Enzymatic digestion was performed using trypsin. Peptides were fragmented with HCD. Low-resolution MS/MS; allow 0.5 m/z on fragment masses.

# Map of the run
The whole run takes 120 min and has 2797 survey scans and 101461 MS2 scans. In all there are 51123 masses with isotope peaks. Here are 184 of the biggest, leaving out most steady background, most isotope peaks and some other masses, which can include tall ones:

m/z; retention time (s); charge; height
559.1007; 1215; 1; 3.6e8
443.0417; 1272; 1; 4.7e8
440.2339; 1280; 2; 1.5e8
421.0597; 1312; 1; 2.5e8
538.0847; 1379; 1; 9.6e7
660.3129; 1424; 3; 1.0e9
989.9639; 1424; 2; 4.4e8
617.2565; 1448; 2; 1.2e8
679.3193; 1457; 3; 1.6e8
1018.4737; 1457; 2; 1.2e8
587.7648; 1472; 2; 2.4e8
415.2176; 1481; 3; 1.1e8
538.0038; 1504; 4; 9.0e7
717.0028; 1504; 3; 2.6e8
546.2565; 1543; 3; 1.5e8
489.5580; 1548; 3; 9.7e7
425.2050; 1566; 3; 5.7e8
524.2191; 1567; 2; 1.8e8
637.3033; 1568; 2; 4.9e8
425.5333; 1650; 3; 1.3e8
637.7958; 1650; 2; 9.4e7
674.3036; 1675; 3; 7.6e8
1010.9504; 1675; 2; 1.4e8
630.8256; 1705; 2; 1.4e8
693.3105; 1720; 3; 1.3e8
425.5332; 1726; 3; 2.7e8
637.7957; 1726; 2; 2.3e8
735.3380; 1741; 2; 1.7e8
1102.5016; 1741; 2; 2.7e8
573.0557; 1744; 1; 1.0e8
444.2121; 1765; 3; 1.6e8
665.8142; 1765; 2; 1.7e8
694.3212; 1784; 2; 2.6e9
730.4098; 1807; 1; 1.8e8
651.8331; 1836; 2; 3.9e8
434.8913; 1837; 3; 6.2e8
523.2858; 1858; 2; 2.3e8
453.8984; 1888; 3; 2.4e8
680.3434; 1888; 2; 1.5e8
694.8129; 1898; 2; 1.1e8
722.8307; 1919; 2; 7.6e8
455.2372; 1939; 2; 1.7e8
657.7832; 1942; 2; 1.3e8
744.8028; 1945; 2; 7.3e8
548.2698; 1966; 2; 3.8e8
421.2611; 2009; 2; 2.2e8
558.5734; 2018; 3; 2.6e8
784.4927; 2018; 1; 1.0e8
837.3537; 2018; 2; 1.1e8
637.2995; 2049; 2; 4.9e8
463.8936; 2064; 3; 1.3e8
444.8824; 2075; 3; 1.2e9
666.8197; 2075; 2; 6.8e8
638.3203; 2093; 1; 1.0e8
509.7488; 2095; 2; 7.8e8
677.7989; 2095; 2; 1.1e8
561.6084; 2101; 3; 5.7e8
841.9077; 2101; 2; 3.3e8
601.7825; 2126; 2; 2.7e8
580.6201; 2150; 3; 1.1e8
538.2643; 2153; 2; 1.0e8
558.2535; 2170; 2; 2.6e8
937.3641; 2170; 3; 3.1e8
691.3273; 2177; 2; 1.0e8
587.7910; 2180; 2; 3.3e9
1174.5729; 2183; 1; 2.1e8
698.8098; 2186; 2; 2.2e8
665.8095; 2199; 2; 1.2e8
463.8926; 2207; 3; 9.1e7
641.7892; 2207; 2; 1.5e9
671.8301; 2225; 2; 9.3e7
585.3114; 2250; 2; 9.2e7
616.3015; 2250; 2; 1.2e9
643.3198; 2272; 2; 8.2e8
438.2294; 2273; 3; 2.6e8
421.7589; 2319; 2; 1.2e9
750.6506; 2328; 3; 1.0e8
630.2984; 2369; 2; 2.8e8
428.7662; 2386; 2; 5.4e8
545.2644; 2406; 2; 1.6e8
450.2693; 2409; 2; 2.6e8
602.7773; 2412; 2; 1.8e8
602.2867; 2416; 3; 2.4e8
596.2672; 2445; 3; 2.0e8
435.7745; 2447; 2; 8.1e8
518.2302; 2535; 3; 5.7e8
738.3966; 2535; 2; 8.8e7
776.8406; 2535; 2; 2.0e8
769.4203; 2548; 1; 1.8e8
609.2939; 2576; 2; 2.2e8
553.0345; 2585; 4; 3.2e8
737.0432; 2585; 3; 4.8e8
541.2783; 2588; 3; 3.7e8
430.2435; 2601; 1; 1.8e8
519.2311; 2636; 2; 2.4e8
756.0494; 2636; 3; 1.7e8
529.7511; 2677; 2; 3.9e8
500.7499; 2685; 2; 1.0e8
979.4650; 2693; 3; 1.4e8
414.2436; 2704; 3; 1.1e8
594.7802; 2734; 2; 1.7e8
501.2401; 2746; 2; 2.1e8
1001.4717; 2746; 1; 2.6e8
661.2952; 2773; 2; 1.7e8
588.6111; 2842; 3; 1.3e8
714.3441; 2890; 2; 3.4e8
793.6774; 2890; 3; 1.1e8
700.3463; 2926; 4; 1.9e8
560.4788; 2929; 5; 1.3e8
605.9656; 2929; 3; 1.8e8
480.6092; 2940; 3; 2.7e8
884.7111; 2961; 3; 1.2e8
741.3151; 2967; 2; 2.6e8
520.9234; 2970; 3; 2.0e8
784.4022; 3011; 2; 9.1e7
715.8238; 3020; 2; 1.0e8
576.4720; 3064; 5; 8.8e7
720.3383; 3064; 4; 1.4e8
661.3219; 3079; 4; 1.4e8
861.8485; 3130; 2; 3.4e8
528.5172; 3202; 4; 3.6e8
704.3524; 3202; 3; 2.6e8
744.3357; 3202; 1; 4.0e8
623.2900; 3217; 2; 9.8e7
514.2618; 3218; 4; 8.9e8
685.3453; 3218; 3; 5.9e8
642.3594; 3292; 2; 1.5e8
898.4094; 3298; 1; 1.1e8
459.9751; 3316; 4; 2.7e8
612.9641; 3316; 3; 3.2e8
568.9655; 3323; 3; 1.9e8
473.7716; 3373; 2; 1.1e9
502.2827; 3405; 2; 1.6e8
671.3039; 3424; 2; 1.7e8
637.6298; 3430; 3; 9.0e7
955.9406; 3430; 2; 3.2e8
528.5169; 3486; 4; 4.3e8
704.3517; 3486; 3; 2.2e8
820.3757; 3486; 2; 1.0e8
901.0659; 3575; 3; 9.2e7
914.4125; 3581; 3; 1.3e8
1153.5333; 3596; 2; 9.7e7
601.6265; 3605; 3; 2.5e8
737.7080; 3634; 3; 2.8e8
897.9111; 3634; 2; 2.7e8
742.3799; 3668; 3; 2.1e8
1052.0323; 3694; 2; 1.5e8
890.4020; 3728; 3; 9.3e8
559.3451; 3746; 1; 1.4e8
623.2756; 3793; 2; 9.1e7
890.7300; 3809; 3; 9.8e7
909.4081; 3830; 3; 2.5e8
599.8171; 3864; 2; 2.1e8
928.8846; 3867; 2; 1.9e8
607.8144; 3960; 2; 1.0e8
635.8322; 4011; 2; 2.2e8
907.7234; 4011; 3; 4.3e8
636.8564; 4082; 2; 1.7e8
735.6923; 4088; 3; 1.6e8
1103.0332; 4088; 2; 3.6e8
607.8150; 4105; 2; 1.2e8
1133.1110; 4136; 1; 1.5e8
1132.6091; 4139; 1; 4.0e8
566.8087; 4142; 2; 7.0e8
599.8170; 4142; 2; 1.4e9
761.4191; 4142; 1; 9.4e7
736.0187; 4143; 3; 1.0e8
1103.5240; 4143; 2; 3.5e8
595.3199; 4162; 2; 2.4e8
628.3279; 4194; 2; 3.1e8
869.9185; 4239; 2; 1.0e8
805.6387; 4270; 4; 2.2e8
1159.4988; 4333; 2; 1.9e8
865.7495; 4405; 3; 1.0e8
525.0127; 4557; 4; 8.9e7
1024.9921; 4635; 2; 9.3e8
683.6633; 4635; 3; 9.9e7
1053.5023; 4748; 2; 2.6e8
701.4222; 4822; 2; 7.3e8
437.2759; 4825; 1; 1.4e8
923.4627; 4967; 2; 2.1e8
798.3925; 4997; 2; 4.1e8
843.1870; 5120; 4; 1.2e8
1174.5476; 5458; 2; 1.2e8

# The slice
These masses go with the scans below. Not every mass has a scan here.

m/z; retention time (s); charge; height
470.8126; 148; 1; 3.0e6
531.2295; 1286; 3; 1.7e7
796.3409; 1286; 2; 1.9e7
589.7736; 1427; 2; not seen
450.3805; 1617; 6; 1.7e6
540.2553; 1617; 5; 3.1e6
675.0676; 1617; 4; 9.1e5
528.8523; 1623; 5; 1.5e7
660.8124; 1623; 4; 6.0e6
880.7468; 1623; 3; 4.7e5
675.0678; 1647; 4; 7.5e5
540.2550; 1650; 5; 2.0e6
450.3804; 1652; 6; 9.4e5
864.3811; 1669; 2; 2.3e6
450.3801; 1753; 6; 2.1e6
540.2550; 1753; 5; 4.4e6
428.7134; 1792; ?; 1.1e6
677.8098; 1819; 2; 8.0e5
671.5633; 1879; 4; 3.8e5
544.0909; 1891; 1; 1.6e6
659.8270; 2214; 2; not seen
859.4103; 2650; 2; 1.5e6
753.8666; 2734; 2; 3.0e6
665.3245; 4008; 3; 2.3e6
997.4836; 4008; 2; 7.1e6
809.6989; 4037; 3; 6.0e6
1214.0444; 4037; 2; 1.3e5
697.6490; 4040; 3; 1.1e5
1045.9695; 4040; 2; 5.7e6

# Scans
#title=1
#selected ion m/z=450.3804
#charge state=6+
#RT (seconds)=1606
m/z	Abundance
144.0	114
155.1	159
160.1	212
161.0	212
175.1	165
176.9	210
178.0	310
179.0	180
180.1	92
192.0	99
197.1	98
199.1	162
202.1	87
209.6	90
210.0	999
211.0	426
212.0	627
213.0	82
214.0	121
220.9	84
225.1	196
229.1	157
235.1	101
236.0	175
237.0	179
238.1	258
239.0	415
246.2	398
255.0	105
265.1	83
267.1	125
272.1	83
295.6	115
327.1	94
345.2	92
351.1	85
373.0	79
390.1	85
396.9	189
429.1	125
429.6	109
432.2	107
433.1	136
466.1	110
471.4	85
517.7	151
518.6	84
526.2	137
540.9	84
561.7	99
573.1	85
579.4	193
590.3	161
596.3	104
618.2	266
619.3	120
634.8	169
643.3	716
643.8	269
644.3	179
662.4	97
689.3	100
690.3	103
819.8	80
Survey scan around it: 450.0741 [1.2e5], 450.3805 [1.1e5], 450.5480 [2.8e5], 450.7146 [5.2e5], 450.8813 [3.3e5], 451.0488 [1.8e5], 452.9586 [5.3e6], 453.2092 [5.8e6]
Matches: {"C[Carbamidomethyl]IC[Carbamidomethyl]RPGFAPSHEPHH[Carbamidomethyl]C[Carbamidomethyl]TPARPR": "55%", "C[Carbamidomethyl]IC[Carbamidomethyl]RPGFAPSHEPH[Carbamidomethyl]HC[Carbamidomethyl]TPARPR": "15%"}
Identified fragments for the leading candidate: {"643.3": "y(10)^2", "246.2": "a(2)", "175.1": "y(1)", "590.3": "b(4)", "295.6": "b(4)^2", "596.3": "y(5)", "272.1": "y(2)", "819.8": "y(13)^2", "373.0": "b(6)^2"}

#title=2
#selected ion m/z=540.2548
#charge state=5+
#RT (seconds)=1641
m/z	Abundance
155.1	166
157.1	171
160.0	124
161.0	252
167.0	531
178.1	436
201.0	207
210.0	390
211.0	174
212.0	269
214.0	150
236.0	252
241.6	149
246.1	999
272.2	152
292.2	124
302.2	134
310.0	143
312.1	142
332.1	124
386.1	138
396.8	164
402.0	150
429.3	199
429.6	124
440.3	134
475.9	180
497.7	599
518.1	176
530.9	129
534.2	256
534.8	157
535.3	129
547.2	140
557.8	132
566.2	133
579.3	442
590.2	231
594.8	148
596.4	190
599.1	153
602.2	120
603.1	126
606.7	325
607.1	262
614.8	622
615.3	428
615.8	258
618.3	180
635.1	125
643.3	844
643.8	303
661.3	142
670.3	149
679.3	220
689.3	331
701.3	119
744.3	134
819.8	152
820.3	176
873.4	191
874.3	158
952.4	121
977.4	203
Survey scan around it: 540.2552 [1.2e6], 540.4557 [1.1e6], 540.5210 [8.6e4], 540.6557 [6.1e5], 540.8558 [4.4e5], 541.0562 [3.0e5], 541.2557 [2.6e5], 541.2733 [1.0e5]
Matches: {"C[Carbamidomethyl]IC[Carbamidomethyl]RPGFAPSH[Carbamidomethyl]EPHHC[Carbamidomethyl]TPARPR": "40%", "C[Carbamidomethyl]IC[Carbamidomethyl]RPGFAPSHEPH[Carbamidomethyl]HC[Carbamidomethyl]TPARPR": "10%", "[Carbamidomethyl]-C[Carbamidomethyl]IC[Carbamidomethyl]RPGFAPSHEPHHC[Carbamidomethyl]TPARPR": "5%"}
Identified fragments for the leading candidate: {"246.1": "a(2)", "497.7": "y(8)^2", "579.3": "y(14)^3 or y(5)-NH3", "590.2": "b(4)", "679.3": "y(11)^2 or y(6)-H2O", "977.4": "y(16)^2 or y(8)-NH3", "873.4": "b(7)-H2O", "596.4": "y(5)", "157.1": "y(1)-H2O", "272.2": "y(2)", "819.8": "y(13)^2", "744.3": "b(6)"}

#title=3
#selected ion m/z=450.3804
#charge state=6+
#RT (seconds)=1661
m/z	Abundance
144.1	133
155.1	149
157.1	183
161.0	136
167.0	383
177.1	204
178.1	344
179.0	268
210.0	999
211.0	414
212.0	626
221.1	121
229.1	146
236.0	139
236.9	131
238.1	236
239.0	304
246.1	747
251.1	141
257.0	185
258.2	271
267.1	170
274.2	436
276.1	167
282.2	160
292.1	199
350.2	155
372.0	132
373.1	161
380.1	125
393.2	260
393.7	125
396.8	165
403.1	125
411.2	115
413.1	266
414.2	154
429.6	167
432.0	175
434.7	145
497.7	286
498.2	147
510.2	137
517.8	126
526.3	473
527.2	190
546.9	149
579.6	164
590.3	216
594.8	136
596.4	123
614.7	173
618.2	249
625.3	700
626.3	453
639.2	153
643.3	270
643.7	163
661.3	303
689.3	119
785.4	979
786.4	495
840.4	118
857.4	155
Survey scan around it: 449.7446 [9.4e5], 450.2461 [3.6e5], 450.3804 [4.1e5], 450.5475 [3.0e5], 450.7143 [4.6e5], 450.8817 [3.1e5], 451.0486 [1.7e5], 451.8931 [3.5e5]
Matches: {"C[Carbamidomethyl]IC[Carbamidomethyl]RPGFAPSHEPHH[Carbamidomethyl]C[Carbamidomethyl]TPARPR": "35%", "C[Carbamidomethyl]IC[Carbamidomethyl]RPGFAPSHEPH[Carbamidomethyl]HC[Carbamidomethyl]TPARPR": "20%", "C[Carbamidomethyl]IC[Carbamidomethyl]RPGFAPSH[Carbamidomethyl]EPHHC[Carbamidomethyl]TPARPR": "10%"}
Identified fragments for the leading candidate: {"246.1": "a(2)", "526.3": "y(8)^2", "274.2": "b(2)", "590.3": "b(4)", "157.1": "y(1)-H2O", "857.4": "y(7)", "596.4": "y(5)", "411.2": "y(3)-NH3"}

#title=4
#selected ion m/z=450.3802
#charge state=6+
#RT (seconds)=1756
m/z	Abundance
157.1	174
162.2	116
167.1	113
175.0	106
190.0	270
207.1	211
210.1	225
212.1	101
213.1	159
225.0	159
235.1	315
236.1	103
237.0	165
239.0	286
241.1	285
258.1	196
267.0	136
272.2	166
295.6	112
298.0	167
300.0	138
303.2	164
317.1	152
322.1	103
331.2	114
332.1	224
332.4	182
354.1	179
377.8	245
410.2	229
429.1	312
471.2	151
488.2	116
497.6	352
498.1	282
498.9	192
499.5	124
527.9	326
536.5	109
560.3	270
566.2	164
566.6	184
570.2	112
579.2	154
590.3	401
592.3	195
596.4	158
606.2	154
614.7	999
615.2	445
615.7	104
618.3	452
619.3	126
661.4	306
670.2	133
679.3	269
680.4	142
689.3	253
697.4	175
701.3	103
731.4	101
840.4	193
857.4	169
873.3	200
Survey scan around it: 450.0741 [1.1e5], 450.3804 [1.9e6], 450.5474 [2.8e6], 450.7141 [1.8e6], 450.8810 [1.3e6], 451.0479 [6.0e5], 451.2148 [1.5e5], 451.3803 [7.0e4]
Matches: {"C[Carbamidomethyl]IC[Carbamidomethyl]RPGFAPSH[Carbamidomethyl]EPHHC[Carbamidomethyl]TPARPR": "35%", "[Carbamidomethyl]-C[Carbamidomethyl]IC[Carbamidomethyl]RPGFAPSHEPHHC[Carbamidomethyl]TPARPR": "25%"}
Identified fragments for the leading candidate: {"614.7": "y(10)^2 or b(15)^3", "590.3": "b(4)", "497.6": "y(8)^2", "429.1": "y(7)^2", "873.3": "b(7)-H2O", "697.4": "y(6)", "857.4": "y(7)", "272.2": "y(2)", "596.4": "y(5)", "295.6": "b(4)^2", "175.0": "y(1)"}

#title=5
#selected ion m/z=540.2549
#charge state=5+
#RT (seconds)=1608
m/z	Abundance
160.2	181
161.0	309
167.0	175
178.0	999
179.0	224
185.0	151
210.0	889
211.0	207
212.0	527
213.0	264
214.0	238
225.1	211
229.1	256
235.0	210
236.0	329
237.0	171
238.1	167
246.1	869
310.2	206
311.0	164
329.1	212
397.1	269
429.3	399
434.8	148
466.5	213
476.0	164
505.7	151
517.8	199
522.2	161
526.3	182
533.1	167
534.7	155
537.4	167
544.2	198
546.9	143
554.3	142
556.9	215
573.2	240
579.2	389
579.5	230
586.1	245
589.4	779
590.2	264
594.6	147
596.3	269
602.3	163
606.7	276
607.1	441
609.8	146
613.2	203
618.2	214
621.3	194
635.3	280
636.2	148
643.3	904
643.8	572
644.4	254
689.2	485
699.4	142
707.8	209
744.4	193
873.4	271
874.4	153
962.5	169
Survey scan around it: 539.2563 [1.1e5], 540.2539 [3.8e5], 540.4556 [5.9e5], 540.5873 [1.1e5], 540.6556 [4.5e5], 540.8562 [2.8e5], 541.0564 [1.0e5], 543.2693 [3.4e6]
Matches: {"C[Carbamidomethyl]IC[Carbamidomethyl]RPGFAPSHEPHH[Carbamidomethyl]C[Carbamidomethyl]TPARPR": "55%", "C[Carbamidomethyl]IC[Carbamidomethyl]RPGFAPSHEPH[Carbamidomethyl]HC[Carbamidomethyl]TPARPR": "15%"}
Identified fragments for the leading candidate: {"643.3": "y(10)^2", "246.1": "a(2)", "429.3": "y(7)^2", "873.4": "b(7)-H2O", "596.3": "y(5)", "579.5": "y(14)^3 or y(5)-NH3", "707.8": "y(11)^2", "744.4": "b(6)", "962.5": "b(8)", "874.4": "b(7)-H2O+i"}

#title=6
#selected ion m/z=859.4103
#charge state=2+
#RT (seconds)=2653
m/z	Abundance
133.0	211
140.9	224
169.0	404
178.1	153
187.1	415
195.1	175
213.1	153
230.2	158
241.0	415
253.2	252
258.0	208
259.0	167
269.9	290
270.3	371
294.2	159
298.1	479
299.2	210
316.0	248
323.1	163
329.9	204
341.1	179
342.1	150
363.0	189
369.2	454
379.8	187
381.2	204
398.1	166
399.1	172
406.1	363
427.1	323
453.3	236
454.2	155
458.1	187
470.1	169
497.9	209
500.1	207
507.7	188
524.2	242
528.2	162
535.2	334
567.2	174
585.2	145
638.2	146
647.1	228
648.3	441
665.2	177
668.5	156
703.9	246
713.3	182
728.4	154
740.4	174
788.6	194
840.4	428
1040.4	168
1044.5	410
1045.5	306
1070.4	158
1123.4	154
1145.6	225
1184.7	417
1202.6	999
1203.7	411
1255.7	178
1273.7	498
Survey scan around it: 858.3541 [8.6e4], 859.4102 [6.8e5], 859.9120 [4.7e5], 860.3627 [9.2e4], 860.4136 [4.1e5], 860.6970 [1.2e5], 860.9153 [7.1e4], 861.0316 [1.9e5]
Matches: {"EGEEAGTGEPLLEATSK": "99%"}
Identified fragments: {"1202.6": "y(12)", "1273.7": "y(13)", "298.1": "b(3)-H2O", "648.3": "y(6)", "187.1": "b(2)", "1203.7": "y(12)+i", "1044.5": "y(10)", "169.0": "b(2)-H2O", "406.1": "y(4)", "535.2": "y(5)", "427.1": "b(4)-H2O", "1045.5": "y(10)+i", "316.0": "b(3)", "1145.6": "y(11)", "713.3": "b(8)-H2O", "1255.7": "y(13)-H2O", "1070.4": "b(11)"}

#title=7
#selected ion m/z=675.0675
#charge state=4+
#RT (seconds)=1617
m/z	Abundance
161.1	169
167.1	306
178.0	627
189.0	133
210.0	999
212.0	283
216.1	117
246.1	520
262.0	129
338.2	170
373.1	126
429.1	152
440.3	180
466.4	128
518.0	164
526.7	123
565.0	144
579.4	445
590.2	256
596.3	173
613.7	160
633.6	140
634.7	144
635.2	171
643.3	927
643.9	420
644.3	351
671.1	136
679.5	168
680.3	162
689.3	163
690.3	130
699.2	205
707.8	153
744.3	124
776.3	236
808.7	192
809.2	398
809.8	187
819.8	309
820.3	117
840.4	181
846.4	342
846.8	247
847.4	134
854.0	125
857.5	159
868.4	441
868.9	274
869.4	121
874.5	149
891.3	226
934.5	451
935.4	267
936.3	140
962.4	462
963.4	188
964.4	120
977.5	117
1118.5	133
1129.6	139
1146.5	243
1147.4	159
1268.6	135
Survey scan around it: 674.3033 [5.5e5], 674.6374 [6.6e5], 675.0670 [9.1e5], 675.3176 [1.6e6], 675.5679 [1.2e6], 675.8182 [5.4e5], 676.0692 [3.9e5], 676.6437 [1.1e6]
Matches: {"C[Carbamidomethyl]IC[Carbamidomethyl]RPGFAPSHEPHH[Carbamidomethyl]C[Carbamidomethyl]TPARPR": "45%", "C[Carbamidomethyl]IC[Carbamidomethyl]RPGFAPSHEPH[Carbamidomethyl]HC[Carbamidomethyl]TPARPR": "30%"}
Identified fragments for the leading candidate: {"643.3": "y(10)^2", "246.1": "a(2)", "962.4": "b(8)", "579.4": "y(14)^3", "868.4": "y(14)^2", "846.4": "y(21)^3", "819.8": "y(13)^2", "590.2": "b(4)", "1146.5": "b(10)", "776.3": "y(12)^2", "891.3": "b(7)", "963.4": "b(8)+i", "596.3": "y(5)", "1147.4": "b(10)+i", "857.5": "y(7)", "707.8": "y(11)^2", "1268.6": "y(10)-NH3", "744.3": "b(6)", "977.5": "y(16)^2"}

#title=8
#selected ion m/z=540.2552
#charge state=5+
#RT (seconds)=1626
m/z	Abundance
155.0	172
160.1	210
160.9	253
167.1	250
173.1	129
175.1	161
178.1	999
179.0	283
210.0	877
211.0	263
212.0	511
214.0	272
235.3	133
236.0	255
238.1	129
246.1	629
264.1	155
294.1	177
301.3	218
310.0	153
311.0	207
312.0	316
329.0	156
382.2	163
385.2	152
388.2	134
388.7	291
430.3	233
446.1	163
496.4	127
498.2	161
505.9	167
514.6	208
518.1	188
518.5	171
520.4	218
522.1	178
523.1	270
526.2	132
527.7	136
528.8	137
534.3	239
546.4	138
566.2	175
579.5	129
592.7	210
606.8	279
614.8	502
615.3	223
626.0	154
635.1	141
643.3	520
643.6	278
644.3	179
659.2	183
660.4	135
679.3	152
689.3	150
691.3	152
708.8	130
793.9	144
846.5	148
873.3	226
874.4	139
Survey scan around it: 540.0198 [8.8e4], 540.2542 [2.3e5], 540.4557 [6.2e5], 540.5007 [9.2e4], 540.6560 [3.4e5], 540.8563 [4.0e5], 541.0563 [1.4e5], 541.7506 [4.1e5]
Matches: {"C[Carbamidomethyl]IC[Carbamidomethyl]RPGFAPSH[Carbamidomethyl]EPHHC[Carbamidomethyl]TPARPR": "40%", "C[Carbamidomethyl]IC[Carbamidomethyl]RPGFAPSHEPHH[Carbamidomethyl]C[Carbamidomethyl]TPARPR": "10%", "[Carbamidomethyl]-C[Carbamidomethyl]IC[Carbamidomethyl]RPGFAPSHEPHHC[Carbamidomethyl]TPARPR": "5%", "C[Carbamidomethyl]IC[Carbamidomethyl]RPGFAPSHEPH[Carbamidomethyl]HC[Carbamidomethyl]TPARPR": "5%"}
Identified fragments for the leading candidate: {"246.1": "a(2)", "614.8": "y(10)^2 or b(15)^3", "175.1": "y(1)", "679.3": "y(11)^2 or y(6)-H2O"}

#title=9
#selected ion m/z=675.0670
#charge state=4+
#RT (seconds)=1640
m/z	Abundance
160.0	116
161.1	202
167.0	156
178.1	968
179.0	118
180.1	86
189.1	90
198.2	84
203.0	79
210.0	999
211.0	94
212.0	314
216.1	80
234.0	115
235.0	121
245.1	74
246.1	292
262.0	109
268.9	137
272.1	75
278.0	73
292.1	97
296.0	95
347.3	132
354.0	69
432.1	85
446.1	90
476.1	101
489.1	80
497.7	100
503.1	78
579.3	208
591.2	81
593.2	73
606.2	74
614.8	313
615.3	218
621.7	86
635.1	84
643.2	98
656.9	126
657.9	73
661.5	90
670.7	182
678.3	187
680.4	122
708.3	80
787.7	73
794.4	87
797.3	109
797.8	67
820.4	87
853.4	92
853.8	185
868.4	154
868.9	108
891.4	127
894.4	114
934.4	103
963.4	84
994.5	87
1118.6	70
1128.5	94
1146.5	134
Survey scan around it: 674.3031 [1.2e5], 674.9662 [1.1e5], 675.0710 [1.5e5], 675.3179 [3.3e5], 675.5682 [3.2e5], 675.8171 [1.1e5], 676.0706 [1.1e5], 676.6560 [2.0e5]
Matches: {"C[Carbamidomethyl]IC[Carbamidomethyl]RPGFAPSH[Carbamidomethyl]EPHHC[Carbamidomethyl]TPARPR": "35%", "C[Carbamidomethyl]IC[Carbamidomethyl]RPGFAPSHEPH[Carbamidomethyl]HC[Carbamidomethyl]TPARPR": "20%", "C[Carbamidomethyl]IC[Carbamidomethyl]RPGFAPSHE[Carbamidomethyl]PHHC[Carbamidomethyl]TPARPR": "15%"}
Identified fragments for the leading candidate: {"614.8": "y(10)^2 or b(15)^3", "246.1": "a(2)", "579.3": "y(5)-NH3 or y(14)^3", "868.4": "y(14)^2", "1146.5": "b(10)", "891.4": "b(7)", "680.4": "y(6)-NH3", "934.4": "a(8)", "1128.5": "b(10)-H2O", "994.5": "y(8)", "820.4": "y(13)^2", "272.1": "y(2)", "1118.6": "a(10)"}

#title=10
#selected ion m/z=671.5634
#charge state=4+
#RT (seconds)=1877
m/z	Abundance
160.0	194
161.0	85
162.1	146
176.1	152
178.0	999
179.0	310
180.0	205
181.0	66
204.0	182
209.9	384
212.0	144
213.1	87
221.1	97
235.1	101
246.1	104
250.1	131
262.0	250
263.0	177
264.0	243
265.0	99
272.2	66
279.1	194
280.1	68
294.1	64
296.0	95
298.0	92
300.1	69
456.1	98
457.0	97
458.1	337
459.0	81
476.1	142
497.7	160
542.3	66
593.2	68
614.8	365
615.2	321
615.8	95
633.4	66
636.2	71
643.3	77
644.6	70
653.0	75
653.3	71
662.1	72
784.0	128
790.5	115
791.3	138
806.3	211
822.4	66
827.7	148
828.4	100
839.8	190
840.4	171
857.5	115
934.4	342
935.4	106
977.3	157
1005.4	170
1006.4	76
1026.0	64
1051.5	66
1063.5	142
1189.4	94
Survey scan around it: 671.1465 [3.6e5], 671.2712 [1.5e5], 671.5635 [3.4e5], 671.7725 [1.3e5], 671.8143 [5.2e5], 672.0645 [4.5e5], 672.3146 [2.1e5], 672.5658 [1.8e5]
Matches: {"[Carbamyl]-C[Carbamidomethyl]IC[Carbamidomethyl]RPGFAPSHEPHHC[Carbamidomethyl]TPARPR": "70%"}
Identified fragments: {"614.8": "y(10)^2", "934.4": "b(7)", "839.8": "y(14)^2", "204.0": "b(1)", "1005.4": "b(8)", "176.1": "a(1)", "827.7": "y(21)^3", "791.3": "y(13)^2", "857.5": "y(7)", "935.4": "b(7)+i", "1189.4": "b(10)", "1006.4": "b(8)+i", "272.2": "y(2)", "1026.0": "y(18)^2"}

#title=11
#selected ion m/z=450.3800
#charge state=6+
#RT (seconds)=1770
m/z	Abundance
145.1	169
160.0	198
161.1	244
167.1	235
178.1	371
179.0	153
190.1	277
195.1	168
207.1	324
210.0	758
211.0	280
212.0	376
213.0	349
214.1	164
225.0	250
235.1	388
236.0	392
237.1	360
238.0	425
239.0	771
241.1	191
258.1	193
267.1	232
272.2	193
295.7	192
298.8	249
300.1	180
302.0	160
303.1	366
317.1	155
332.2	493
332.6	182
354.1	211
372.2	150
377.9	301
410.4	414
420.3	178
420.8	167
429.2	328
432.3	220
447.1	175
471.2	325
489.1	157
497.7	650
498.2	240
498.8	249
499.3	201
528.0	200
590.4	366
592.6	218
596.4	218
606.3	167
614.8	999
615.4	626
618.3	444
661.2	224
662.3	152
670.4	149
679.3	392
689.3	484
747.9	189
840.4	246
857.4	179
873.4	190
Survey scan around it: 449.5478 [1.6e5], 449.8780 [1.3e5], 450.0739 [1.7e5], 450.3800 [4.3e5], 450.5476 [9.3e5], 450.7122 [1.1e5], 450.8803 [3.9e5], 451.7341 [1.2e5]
Matches: unidentified

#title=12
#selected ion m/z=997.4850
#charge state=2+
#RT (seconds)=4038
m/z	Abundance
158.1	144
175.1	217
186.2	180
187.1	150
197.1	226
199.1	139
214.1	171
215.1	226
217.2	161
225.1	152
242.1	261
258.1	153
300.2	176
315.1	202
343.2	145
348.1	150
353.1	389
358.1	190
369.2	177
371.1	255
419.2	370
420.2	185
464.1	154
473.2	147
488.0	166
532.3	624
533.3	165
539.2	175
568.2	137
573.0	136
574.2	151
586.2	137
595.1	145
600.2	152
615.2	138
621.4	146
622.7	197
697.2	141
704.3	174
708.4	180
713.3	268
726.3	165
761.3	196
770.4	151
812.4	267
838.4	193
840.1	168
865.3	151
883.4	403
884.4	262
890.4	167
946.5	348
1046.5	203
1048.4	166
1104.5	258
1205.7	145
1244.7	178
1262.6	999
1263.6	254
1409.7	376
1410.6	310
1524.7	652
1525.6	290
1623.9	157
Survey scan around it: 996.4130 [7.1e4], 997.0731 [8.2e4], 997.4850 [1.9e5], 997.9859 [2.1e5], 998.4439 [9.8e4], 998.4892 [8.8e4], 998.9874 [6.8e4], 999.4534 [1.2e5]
Matches: {"ELQVDFGTGTGQGGDIPFR": "99%"}
Identified fragments: {"1262.6": "y(13)", "1524.7": "y(15)", "532.3": "y(4)", "353.1": "b(3)-H2O", "1409.7": "y(14)", "419.2": "y(3)", "946.5": "y(9)", "1410.6": "y(14)+i", "1525.6": "y(15)+i", "812.4": "y(16)^2", "1104.5": "y(11)", "371.1": "b(3)", "1263.6": "y(13)+i", "215.1": "a(2)", "175.1": "y(1)", "761.3": "y(7)", "704.3": "y(6)", "890.4": "b(8)", "1048.4": "b(10)", "533.3": "y(4)+i", "1623.9": "y(16)", "225.1": "b(2)-H2O", "343.2": "a(3)", "1205.7": "y(12)", "158.1": "y(1)-NH3", "568.2": "b(5)-NH3"}

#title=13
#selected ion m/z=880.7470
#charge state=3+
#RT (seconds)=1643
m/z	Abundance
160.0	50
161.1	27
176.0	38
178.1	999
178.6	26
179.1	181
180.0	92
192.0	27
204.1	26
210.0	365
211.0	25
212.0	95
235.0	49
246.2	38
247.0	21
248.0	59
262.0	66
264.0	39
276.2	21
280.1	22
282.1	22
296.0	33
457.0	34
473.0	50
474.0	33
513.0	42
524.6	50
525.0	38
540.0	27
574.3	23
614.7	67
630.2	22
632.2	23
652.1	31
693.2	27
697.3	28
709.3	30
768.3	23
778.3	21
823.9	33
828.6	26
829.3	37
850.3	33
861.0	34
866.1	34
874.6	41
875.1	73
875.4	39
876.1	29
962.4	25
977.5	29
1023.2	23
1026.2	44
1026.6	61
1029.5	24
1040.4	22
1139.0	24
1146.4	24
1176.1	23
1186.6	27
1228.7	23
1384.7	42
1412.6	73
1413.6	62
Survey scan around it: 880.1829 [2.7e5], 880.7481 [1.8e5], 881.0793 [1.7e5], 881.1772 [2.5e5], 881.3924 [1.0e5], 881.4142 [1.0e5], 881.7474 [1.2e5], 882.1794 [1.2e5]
Matches: {"C[Carbamidomethyl]IC[Carbamidomethyl]RPGFAPSHEPHHC[Carbamidomethyl]TPARPR": "90%"}
Identified fragments: {"1412.6": "b(12)", "1413.6": "b(12)+i", "1026.2": "y(18)^2", "246.2": "a(2)", "823.9": "b(14)^2", "697.3": "y(6)", "962.4": "b(8)", "1228.7": "y(10)"}

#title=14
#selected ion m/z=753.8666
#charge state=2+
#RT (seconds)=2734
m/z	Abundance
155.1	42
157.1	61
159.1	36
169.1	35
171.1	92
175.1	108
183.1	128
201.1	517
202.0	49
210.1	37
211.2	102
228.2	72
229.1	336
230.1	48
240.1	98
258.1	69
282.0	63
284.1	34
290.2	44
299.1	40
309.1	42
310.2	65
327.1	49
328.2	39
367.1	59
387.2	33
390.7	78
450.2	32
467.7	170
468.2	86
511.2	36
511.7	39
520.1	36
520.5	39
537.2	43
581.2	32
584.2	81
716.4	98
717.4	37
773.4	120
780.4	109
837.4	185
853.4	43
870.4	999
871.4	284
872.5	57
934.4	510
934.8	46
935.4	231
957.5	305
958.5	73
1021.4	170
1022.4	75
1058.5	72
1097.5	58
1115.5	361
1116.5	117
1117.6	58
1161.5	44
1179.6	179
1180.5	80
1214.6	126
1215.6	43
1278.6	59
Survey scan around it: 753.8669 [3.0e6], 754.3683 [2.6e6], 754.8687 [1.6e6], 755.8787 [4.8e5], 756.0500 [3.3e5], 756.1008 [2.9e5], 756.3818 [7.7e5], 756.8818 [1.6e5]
Matches: {"EVVGTSPGPVFM[Oxidation]DR": "99%"}
Identified fragments: {"201.1": "a(2)", "934.4": "y(8)", "229.1": "b(2)", "837.4": "y(7)", "1179.6": "y(11)", "467.7": "y(8)^2", "1021.4": "y(9)", "780.4": "y(6)", "175.1": "y(1)", "211.2": "b(2)-H2O", "468.2": "b(5)-H2O", "584.2": "y(4)", "1180.5": "y(11)+i", "1022.4": "y(9)+i", "310.2": "b(3)-H2O", "157.1": "y(1)-H2O", "1278.6": "y(12)", "290.2": "y(2)", "1161.5": "y(11)-H2O", "328.2": "b(3)"}

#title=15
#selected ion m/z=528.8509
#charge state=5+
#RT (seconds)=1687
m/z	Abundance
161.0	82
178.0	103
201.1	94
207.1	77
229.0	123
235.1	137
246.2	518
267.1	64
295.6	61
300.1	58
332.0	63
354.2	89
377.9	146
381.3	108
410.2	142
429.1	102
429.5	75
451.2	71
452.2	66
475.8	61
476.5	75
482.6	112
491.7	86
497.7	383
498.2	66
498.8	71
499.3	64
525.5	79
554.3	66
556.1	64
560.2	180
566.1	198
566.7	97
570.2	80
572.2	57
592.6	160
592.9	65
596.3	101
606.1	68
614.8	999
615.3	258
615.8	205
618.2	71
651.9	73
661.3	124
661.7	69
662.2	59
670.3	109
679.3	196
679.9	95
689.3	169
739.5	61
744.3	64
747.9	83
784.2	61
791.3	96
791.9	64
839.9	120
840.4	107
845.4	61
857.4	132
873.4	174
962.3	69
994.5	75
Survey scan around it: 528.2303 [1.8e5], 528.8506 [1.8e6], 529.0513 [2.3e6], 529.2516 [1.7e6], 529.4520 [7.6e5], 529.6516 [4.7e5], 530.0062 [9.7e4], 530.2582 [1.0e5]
Matches: {"C[Carbamidomethyl]IC[Carbamidomethyl]RPGFAPSHEPHHC[Carbamidomethyl]TPARPR": "99%"}
Identified fragments: {"614.8": "y(10)^2", "246.2": "a(2)", "497.7": "y(8)^2", "679.3": "y(11)^2 or y(6)-H2O", "873.4": "b(7)-H2O", "410.2": "y(3)-H2O", "857.4": "y(7)", "839.9": "y(14)^2", "670.3": "b(5)-NH3 or y(11)-H2O^2", "596.3": "y(5)", "791.3": "y(13)^2", "747.9": "y(12)^2", "994.5": "y(8)", "962.3": "b(8)", "744.3": "b(6)", "295.6": "b(4)^2", "572.2": "b(4)-H2O"}

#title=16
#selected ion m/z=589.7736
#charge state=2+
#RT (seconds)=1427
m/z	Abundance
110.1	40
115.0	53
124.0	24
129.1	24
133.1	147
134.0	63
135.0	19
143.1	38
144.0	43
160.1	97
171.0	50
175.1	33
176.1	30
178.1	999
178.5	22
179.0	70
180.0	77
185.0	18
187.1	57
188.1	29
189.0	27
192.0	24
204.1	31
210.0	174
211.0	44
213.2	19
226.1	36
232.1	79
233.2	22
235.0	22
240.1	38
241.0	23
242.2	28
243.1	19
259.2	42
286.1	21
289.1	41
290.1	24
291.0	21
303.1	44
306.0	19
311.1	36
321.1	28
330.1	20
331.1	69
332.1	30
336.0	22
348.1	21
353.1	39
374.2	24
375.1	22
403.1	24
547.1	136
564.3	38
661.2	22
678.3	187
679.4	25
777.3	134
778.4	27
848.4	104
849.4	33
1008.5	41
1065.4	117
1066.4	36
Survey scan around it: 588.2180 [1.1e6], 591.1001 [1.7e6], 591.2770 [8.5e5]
Matches: {"IGC[Carbamidomethyl]AVNTC[Carbamidomethyl]QR": "99%"}
Identified fragments: {"678.3": "y(5)", "547.1": "y(4)-NH3", "777.3": "y(6)", "1065.4": "y(9)", "848.4": "y(7)", "331.1": "b(3)", "171.0": "b(2)", "1008.5": "y(8)", "564.3": "y(4)", "143.1": "a(2)", "1066.4": "y(9)+i", "175.1": "y(1)", "849.4": "y(7)+i", "778.4": "y(6)+i", "679.4": "y(5)+i", "374.2": "a(4)", "661.2": "y(5)-NH3", "286.1": "y(2)-NH3"}

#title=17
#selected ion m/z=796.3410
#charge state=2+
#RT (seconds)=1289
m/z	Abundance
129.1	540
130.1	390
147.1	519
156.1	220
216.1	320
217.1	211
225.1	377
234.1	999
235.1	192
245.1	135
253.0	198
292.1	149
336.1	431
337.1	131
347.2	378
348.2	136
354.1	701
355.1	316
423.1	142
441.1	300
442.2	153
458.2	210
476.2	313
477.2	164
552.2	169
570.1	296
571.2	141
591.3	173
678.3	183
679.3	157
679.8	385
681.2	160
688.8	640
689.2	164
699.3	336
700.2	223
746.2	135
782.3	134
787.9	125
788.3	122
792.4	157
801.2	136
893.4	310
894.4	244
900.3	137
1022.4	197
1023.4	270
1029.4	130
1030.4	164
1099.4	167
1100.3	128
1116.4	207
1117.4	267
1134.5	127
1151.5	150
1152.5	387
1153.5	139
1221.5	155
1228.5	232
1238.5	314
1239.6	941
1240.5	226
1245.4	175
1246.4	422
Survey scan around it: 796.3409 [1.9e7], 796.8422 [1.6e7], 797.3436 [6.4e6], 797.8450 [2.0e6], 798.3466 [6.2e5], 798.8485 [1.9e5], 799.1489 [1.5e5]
Matches: {"TDHSEETNSDELSK": "99%"}
Identified fragments: {"234.1": "y(2)", "354.1": "b(3)", "688.8": "y(12)^2", "129.1": "y(1)-H2O", "147.1": "y(1)", "336.1": "b(3)-H2O", "347.2": "y(3)", "699.3": "b(6)", "216.1": "y(2)-H2O", "1238.5": "y(11)", "476.2": "y(4)", "893.4": "y(8)", "441.1": "b(4)", "570.1": "b(5)", "1228.5": "b(11)-NH3", "458.2": "y(4)-H2O", "1116.4": "b(10)", "1022.4": "y(9)", "678.3": "y(6)", "1245.4": "b(11)", "591.3": "y(5)", "552.2": "b(5)-H2O", "1099.4": "b(10)-NH3", "681.2": "b(6)-H2O", "792.4": "y(7)", "1221.5": "y(11)-NH3", "1151.5": "y(10)", "423.1": "b(4)-H2O", "571.2": "b(5)+i", "782.3": "b(7)-H2O", "1100.3": "b(10)-NH3+i", "1134.5": "y(10)-NH3"}

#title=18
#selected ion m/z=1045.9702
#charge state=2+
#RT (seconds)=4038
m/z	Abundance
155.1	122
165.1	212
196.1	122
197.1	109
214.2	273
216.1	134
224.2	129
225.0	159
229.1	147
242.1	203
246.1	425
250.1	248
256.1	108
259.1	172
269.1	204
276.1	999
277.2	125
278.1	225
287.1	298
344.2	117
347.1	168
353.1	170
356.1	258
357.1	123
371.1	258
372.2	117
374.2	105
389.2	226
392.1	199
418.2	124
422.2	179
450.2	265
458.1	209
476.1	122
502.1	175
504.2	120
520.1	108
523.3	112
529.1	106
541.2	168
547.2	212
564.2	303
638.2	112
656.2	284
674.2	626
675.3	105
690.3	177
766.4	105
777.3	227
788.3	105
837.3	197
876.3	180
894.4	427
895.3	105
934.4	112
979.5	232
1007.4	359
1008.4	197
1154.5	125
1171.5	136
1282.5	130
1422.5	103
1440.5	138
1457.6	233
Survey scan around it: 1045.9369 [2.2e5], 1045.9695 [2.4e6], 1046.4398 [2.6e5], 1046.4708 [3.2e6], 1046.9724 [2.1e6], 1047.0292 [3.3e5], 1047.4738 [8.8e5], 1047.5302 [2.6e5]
Matches: {"ATNYNPGSESTDYGIFQIN": "90%"}
Identified fragments: {"246.1": "y(2)", "564.2": "b(5)", "287.1": "b(3)", "450.2": "b(4)", "356.1": "y(3)-H2O", "1457.6": "b(14)", "777.3": "a(8)", "547.2": "b(5)-NH3", "269.1": "b(3)-H2O", "422.2": "a(4)", "690.3": "a(7)", "259.1": "a(3)", "229.1": "y(2)-NH3", "1440.5": "b(14)-NH3", "155.1": "b(2)-H2O", "934.4": "b(9)", "788.3": "b(8)-NH3", "374.2": "y(3)"}

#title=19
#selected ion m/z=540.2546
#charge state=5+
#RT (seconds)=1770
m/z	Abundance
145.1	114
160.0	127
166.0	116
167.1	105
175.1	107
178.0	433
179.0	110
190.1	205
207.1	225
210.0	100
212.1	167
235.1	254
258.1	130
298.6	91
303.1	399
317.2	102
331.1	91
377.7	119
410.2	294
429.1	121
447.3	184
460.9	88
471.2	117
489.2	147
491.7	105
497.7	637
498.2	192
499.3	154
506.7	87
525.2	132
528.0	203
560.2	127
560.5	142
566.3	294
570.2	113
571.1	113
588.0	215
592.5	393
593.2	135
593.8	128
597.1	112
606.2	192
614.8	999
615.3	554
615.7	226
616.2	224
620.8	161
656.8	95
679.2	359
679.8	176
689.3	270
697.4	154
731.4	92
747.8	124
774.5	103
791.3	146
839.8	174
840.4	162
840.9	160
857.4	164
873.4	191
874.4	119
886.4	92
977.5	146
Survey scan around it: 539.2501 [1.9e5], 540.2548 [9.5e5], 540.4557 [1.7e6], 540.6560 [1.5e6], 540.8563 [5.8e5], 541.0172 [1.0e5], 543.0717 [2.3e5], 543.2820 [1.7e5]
Against scan 15, this peptide measures about 57.02 Da heavier. Recurring here: scan 15's y(7), y(8)^2, y(12)^2 and y(14)^2.
Matches: {"[Carbamidomethyl]-C[Carbamidomethyl]IC[Carbamidomethyl]RPGFAPSHEPHHC[Carbamidomethyl]TPARPR": "65%"}
Identified fragments: {"497.7": "y(8)^2", "615.3": "y(10)^2", "303.1": "a(2)", "679.2": "y(11)^2", "410.2": "y(3)-H2O", "190.1": "a(1)", "839.8": "y(14)^2", "857.4": "y(7)", "697.4": "y(6)", "977.5": "y(17)^2 or y(8)-NH3", "747.8": "y(12)^2", "175.1": "y(1)", "331.1": "b(2)"}

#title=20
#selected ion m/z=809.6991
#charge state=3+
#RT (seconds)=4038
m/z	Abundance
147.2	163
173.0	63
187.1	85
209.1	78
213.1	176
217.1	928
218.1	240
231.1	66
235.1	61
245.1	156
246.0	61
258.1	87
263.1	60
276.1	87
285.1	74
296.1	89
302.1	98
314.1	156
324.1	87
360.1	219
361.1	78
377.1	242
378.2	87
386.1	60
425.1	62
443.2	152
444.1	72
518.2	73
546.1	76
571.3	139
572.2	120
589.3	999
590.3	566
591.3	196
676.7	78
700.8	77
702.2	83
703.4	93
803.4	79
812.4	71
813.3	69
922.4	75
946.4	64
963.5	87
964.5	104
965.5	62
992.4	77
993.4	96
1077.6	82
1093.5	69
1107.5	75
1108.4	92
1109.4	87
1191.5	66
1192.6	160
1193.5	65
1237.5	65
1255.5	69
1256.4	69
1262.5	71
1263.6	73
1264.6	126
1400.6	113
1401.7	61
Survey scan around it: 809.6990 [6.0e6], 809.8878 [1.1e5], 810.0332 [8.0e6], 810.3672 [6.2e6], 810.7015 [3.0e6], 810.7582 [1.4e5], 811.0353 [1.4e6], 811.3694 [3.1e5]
Matches: {"PFDGESFTFHADIC[Carbamidomethyl]TLPDTEK": "99%"}
Identified fragments: {"589.3": "y(5)", "217.1": "a(2)", "377.1": "y(3)", "360.1": "b(3)", "147.2": "y(1)", "245.1": "b(2)", "571.3": "y(5)-H2O", "963.5": "y(8)", "378.2": "y(3)+i", "276.1": "y(2)", "258.1": "y(2)-H2O", "702.2": "y(6)", "803.4": "y(7)", "361.1": "b(3)+i", "700.8": "y(12)^2", "546.1": "b(5)", "518.2": "a(5)", "1262.5": "y(11)", "1191.5": "y(10)", "946.4": "y(8)-NH3"}

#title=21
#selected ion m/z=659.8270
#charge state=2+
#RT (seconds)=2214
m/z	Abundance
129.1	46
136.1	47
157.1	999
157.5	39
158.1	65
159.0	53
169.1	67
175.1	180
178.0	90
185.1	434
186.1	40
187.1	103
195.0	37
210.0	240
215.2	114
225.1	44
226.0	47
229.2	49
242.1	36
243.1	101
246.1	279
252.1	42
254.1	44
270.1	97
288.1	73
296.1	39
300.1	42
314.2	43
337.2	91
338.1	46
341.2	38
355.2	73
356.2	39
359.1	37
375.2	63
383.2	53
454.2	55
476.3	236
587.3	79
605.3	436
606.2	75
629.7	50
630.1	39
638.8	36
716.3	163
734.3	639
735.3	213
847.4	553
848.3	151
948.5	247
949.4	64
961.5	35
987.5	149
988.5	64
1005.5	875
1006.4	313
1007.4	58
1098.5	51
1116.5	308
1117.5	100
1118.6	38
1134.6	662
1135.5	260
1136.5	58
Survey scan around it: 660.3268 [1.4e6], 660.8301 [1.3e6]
Matches: {"ALEGTLEETEAR": "99%"}
Identified fragments: {"157.1": "a(2)", "1005.5": "y(9)", "1134.6": "y(10)", "734.3": "y(6)", "847.4": "y(7)", "605.3": "y(5)", "185.1": "b(2)", "1006.4": "y(9)+i", "1116.5": "a(11) or y(10)-H2O", "246.1": "y(2)", "1135.5": "y(10)+i", "948.5": "y(8)", "476.3": "y(4)", "735.3": "y(6)+i", "175.1": "y(1)", "716.3": "y(6)-H2O", "848.3": "y(7)+i", "987.5": "y(9)-H2O", "587.3": "y(5)-H2O", "606.2": "y(5)+i", "949.4": "y(8)+i", "375.2": "y(3)", "454.2": "b(5)-H2O", "229.2": "y(2)-NH3", "314.2": "b(3)", "296.1": "b(3)-H2O"}

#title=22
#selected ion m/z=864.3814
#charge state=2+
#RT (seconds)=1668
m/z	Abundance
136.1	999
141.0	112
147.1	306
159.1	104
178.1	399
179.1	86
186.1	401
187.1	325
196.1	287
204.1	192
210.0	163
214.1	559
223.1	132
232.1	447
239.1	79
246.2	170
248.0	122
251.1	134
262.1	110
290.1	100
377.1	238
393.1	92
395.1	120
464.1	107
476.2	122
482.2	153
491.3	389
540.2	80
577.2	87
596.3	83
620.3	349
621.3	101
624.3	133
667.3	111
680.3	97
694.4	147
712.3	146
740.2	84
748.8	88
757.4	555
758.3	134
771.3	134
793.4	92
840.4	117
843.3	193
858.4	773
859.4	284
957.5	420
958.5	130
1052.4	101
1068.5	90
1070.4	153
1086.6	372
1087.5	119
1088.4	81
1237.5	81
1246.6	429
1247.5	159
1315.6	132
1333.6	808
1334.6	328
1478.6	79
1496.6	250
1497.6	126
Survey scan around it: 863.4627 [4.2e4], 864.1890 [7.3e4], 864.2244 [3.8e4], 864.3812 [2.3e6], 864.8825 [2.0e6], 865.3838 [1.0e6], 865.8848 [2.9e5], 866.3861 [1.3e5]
Matches: {"[Carbamidomethyl]-SSYSC[Carbamidomethyl]EVTHEGSTVK": "75%"}
Identified fragments: {"136.1": "immonium Y", "1333.6": "y(12)", "858.4": "y(8)", "214.1": "b(2)-H2O", "757.4": "y(7)", "232.1": "b(2)", "1246.6": "y(11)", "957.5": "y(9)", "491.3": "y(5)", "1086.6": "y(10)", "620.3": "y(6)", "1334.6": "y(12)+i", "147.1": "y(1)", "859.4": "y(8)+i", "1496.6": "y(13)", "377.1": "b(3)-H2O", "204.1": "a(2)", "246.2": "y(2)", "1247.5": "y(11)+i", "482.2": "b(4)", "758.3": "y(7)+i", "771.3": "b(6)", "624.3": "b(5)-H2O or y(11)^2", "1315.6": "y(12)-H2O", "958.5": "y(9)+i", "1497.6": "y(13)+i", "395.1": "b(3)", "1087.5": "y(10)+i", "840.4": "y(8)-H2O", "667.3": "y(12)^2", "464.1": "b(4)-H2O", "621.3": "y(6)+i", "1068.5": "y(10)-H2O", "748.8": "y(13)^2", "1237.5": "b(10)", "1478.6": "y(13)-H2O"}

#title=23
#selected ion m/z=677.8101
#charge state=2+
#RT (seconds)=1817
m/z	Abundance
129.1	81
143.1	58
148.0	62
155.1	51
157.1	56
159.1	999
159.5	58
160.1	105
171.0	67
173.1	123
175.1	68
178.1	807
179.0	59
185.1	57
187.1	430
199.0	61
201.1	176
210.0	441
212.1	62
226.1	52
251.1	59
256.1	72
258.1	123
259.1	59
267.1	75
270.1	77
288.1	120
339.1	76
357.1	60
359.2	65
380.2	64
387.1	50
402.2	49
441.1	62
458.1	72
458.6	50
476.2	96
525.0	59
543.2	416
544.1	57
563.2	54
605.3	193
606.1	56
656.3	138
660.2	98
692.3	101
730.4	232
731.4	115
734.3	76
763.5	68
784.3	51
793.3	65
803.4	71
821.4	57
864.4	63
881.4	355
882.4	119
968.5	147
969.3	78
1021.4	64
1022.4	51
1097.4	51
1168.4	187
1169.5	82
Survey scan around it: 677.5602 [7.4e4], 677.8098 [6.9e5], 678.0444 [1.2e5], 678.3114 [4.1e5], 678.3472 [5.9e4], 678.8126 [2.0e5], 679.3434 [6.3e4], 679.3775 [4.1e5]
Matches: {"SVAESPQLHEEE": "99%"}
Identified fragments: {"159.1": "a(2)", "187.1": "b(2)", "543.2": "y(4)", "881.4": "y(7)", "1168.4": "y(10)", "968.5": "y(8)", "656.3": "y(5)", "258.1": "b(3)", "882.4": "y(7)+i", "1169.5": "y(10)+i", "969.3": "y(8)+i", "359.2": "a(4)", "864.4": "y(7)-NH3", "148.0": "y(1)", "544.1": "y(4)+i", "1097.4": "y(9)", "784.3": "y(6)", "387.1": "b(4)"}

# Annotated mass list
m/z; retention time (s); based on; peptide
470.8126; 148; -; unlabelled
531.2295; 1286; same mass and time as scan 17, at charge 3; TDHSEETNSDELSK
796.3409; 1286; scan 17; TDHSEETNSDELSK
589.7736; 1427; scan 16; IGC[Carbamidomethyl]AVNTC[Carbamidomethyl]QR
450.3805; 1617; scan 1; C[Carbamidomethyl]IC[Carbamidomethyl]RPGFAPSHEPHH[Carbamidomethyl]C[Carbamidomethyl]TPARPR (uncertain)
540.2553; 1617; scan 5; C[Carbamidomethyl]IC[Carbamidomethyl]RPGFAPSHEPHH[Carbamidomethyl]C[Carbamidomethyl]TPARPR (uncertain)
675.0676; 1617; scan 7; C[Carbamidomethyl]IC[Carbamidomethyl]RPGFAPSHEPHH[Carbamidomethyl]C[Carbamidomethyl]TPARPR (only a guess)
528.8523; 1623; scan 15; C[Carbamidomethyl]IC[Carbamidomethyl]RPGFAPSHEPHHC[Carbamidomethyl]TPARPR
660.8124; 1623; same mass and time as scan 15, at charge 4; C[Carbamidomethyl]IC[Carbamidomethyl]RPGFAPSHEPHHC[Carbamidomethyl]TPARPR
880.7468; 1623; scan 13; C[Carbamidomethyl]IC[Carbamidomethyl]RPGFAPSHEPHHC[Carbamidomethyl]TPARPR
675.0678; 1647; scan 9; C[Carbamidomethyl]IC[Carbamidomethyl]RPGFAPSH[Carbamidomethyl]EPHHC[Carbamidomethyl]TPARPR (only a guess)
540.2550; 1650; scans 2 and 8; C[Carbamidomethyl]IC[Carbamidomethyl]RPGFAPSH[Carbamidomethyl]EPHHC[Carbamidomethyl]TPARPR (only a guess)
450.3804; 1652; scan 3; C[Carbamidomethyl]IC[Carbamidomethyl]RPGFAPSHEPHH[Carbamidomethyl]C[Carbamidomethyl]TPARPR (only a guess)
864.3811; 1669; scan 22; [Carbamidomethyl]-SSYSC[Carbamidomethyl]EVTHEGSTVK (uncertain)
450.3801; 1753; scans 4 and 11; C[Carbamidomethyl]IC[Carbamidomethyl]RPGFAPSH[Carbamidomethyl]EPHHC[Carbamidomethyl]TPARPR (only a guess)
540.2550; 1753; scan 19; [Carbamidomethyl]-C[Carbamidomethyl]IC[Carbamidomethyl]RPGFAPSHEPHHC[Carbamidomethyl]TPARPR (uncertain)
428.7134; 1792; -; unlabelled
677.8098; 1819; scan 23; SVAESPQLHEEE
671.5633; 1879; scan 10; [Carbamyl]-C[Carbamidomethyl]IC[Carbamidomethyl]RPGFAPSHEPHHC[Carbamidomethyl]TPARPR (uncertain)
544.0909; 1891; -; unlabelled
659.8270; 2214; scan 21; ALEGTLEETEAR
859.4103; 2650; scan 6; EGEEAGTGEPLLEATSK
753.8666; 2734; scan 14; EVVGTSPGPVFM[Oxidation]DR
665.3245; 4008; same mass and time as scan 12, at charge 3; ELQVDFGTGTGQGGDIPFR
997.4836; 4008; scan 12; ELQVDFGTGTGQGGDIPFR
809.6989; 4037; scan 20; PFDGESFTFHADIC[Carbamidomethyl]TLPDTEK
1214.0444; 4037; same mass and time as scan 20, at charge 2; PFDGESFTFHADIC[Carbamidomethyl]TLPDTEK
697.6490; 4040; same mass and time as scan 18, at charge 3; ATNYNPGSESTDYGIFQIN
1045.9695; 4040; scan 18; ATNYNPGSESTDYGIFQIN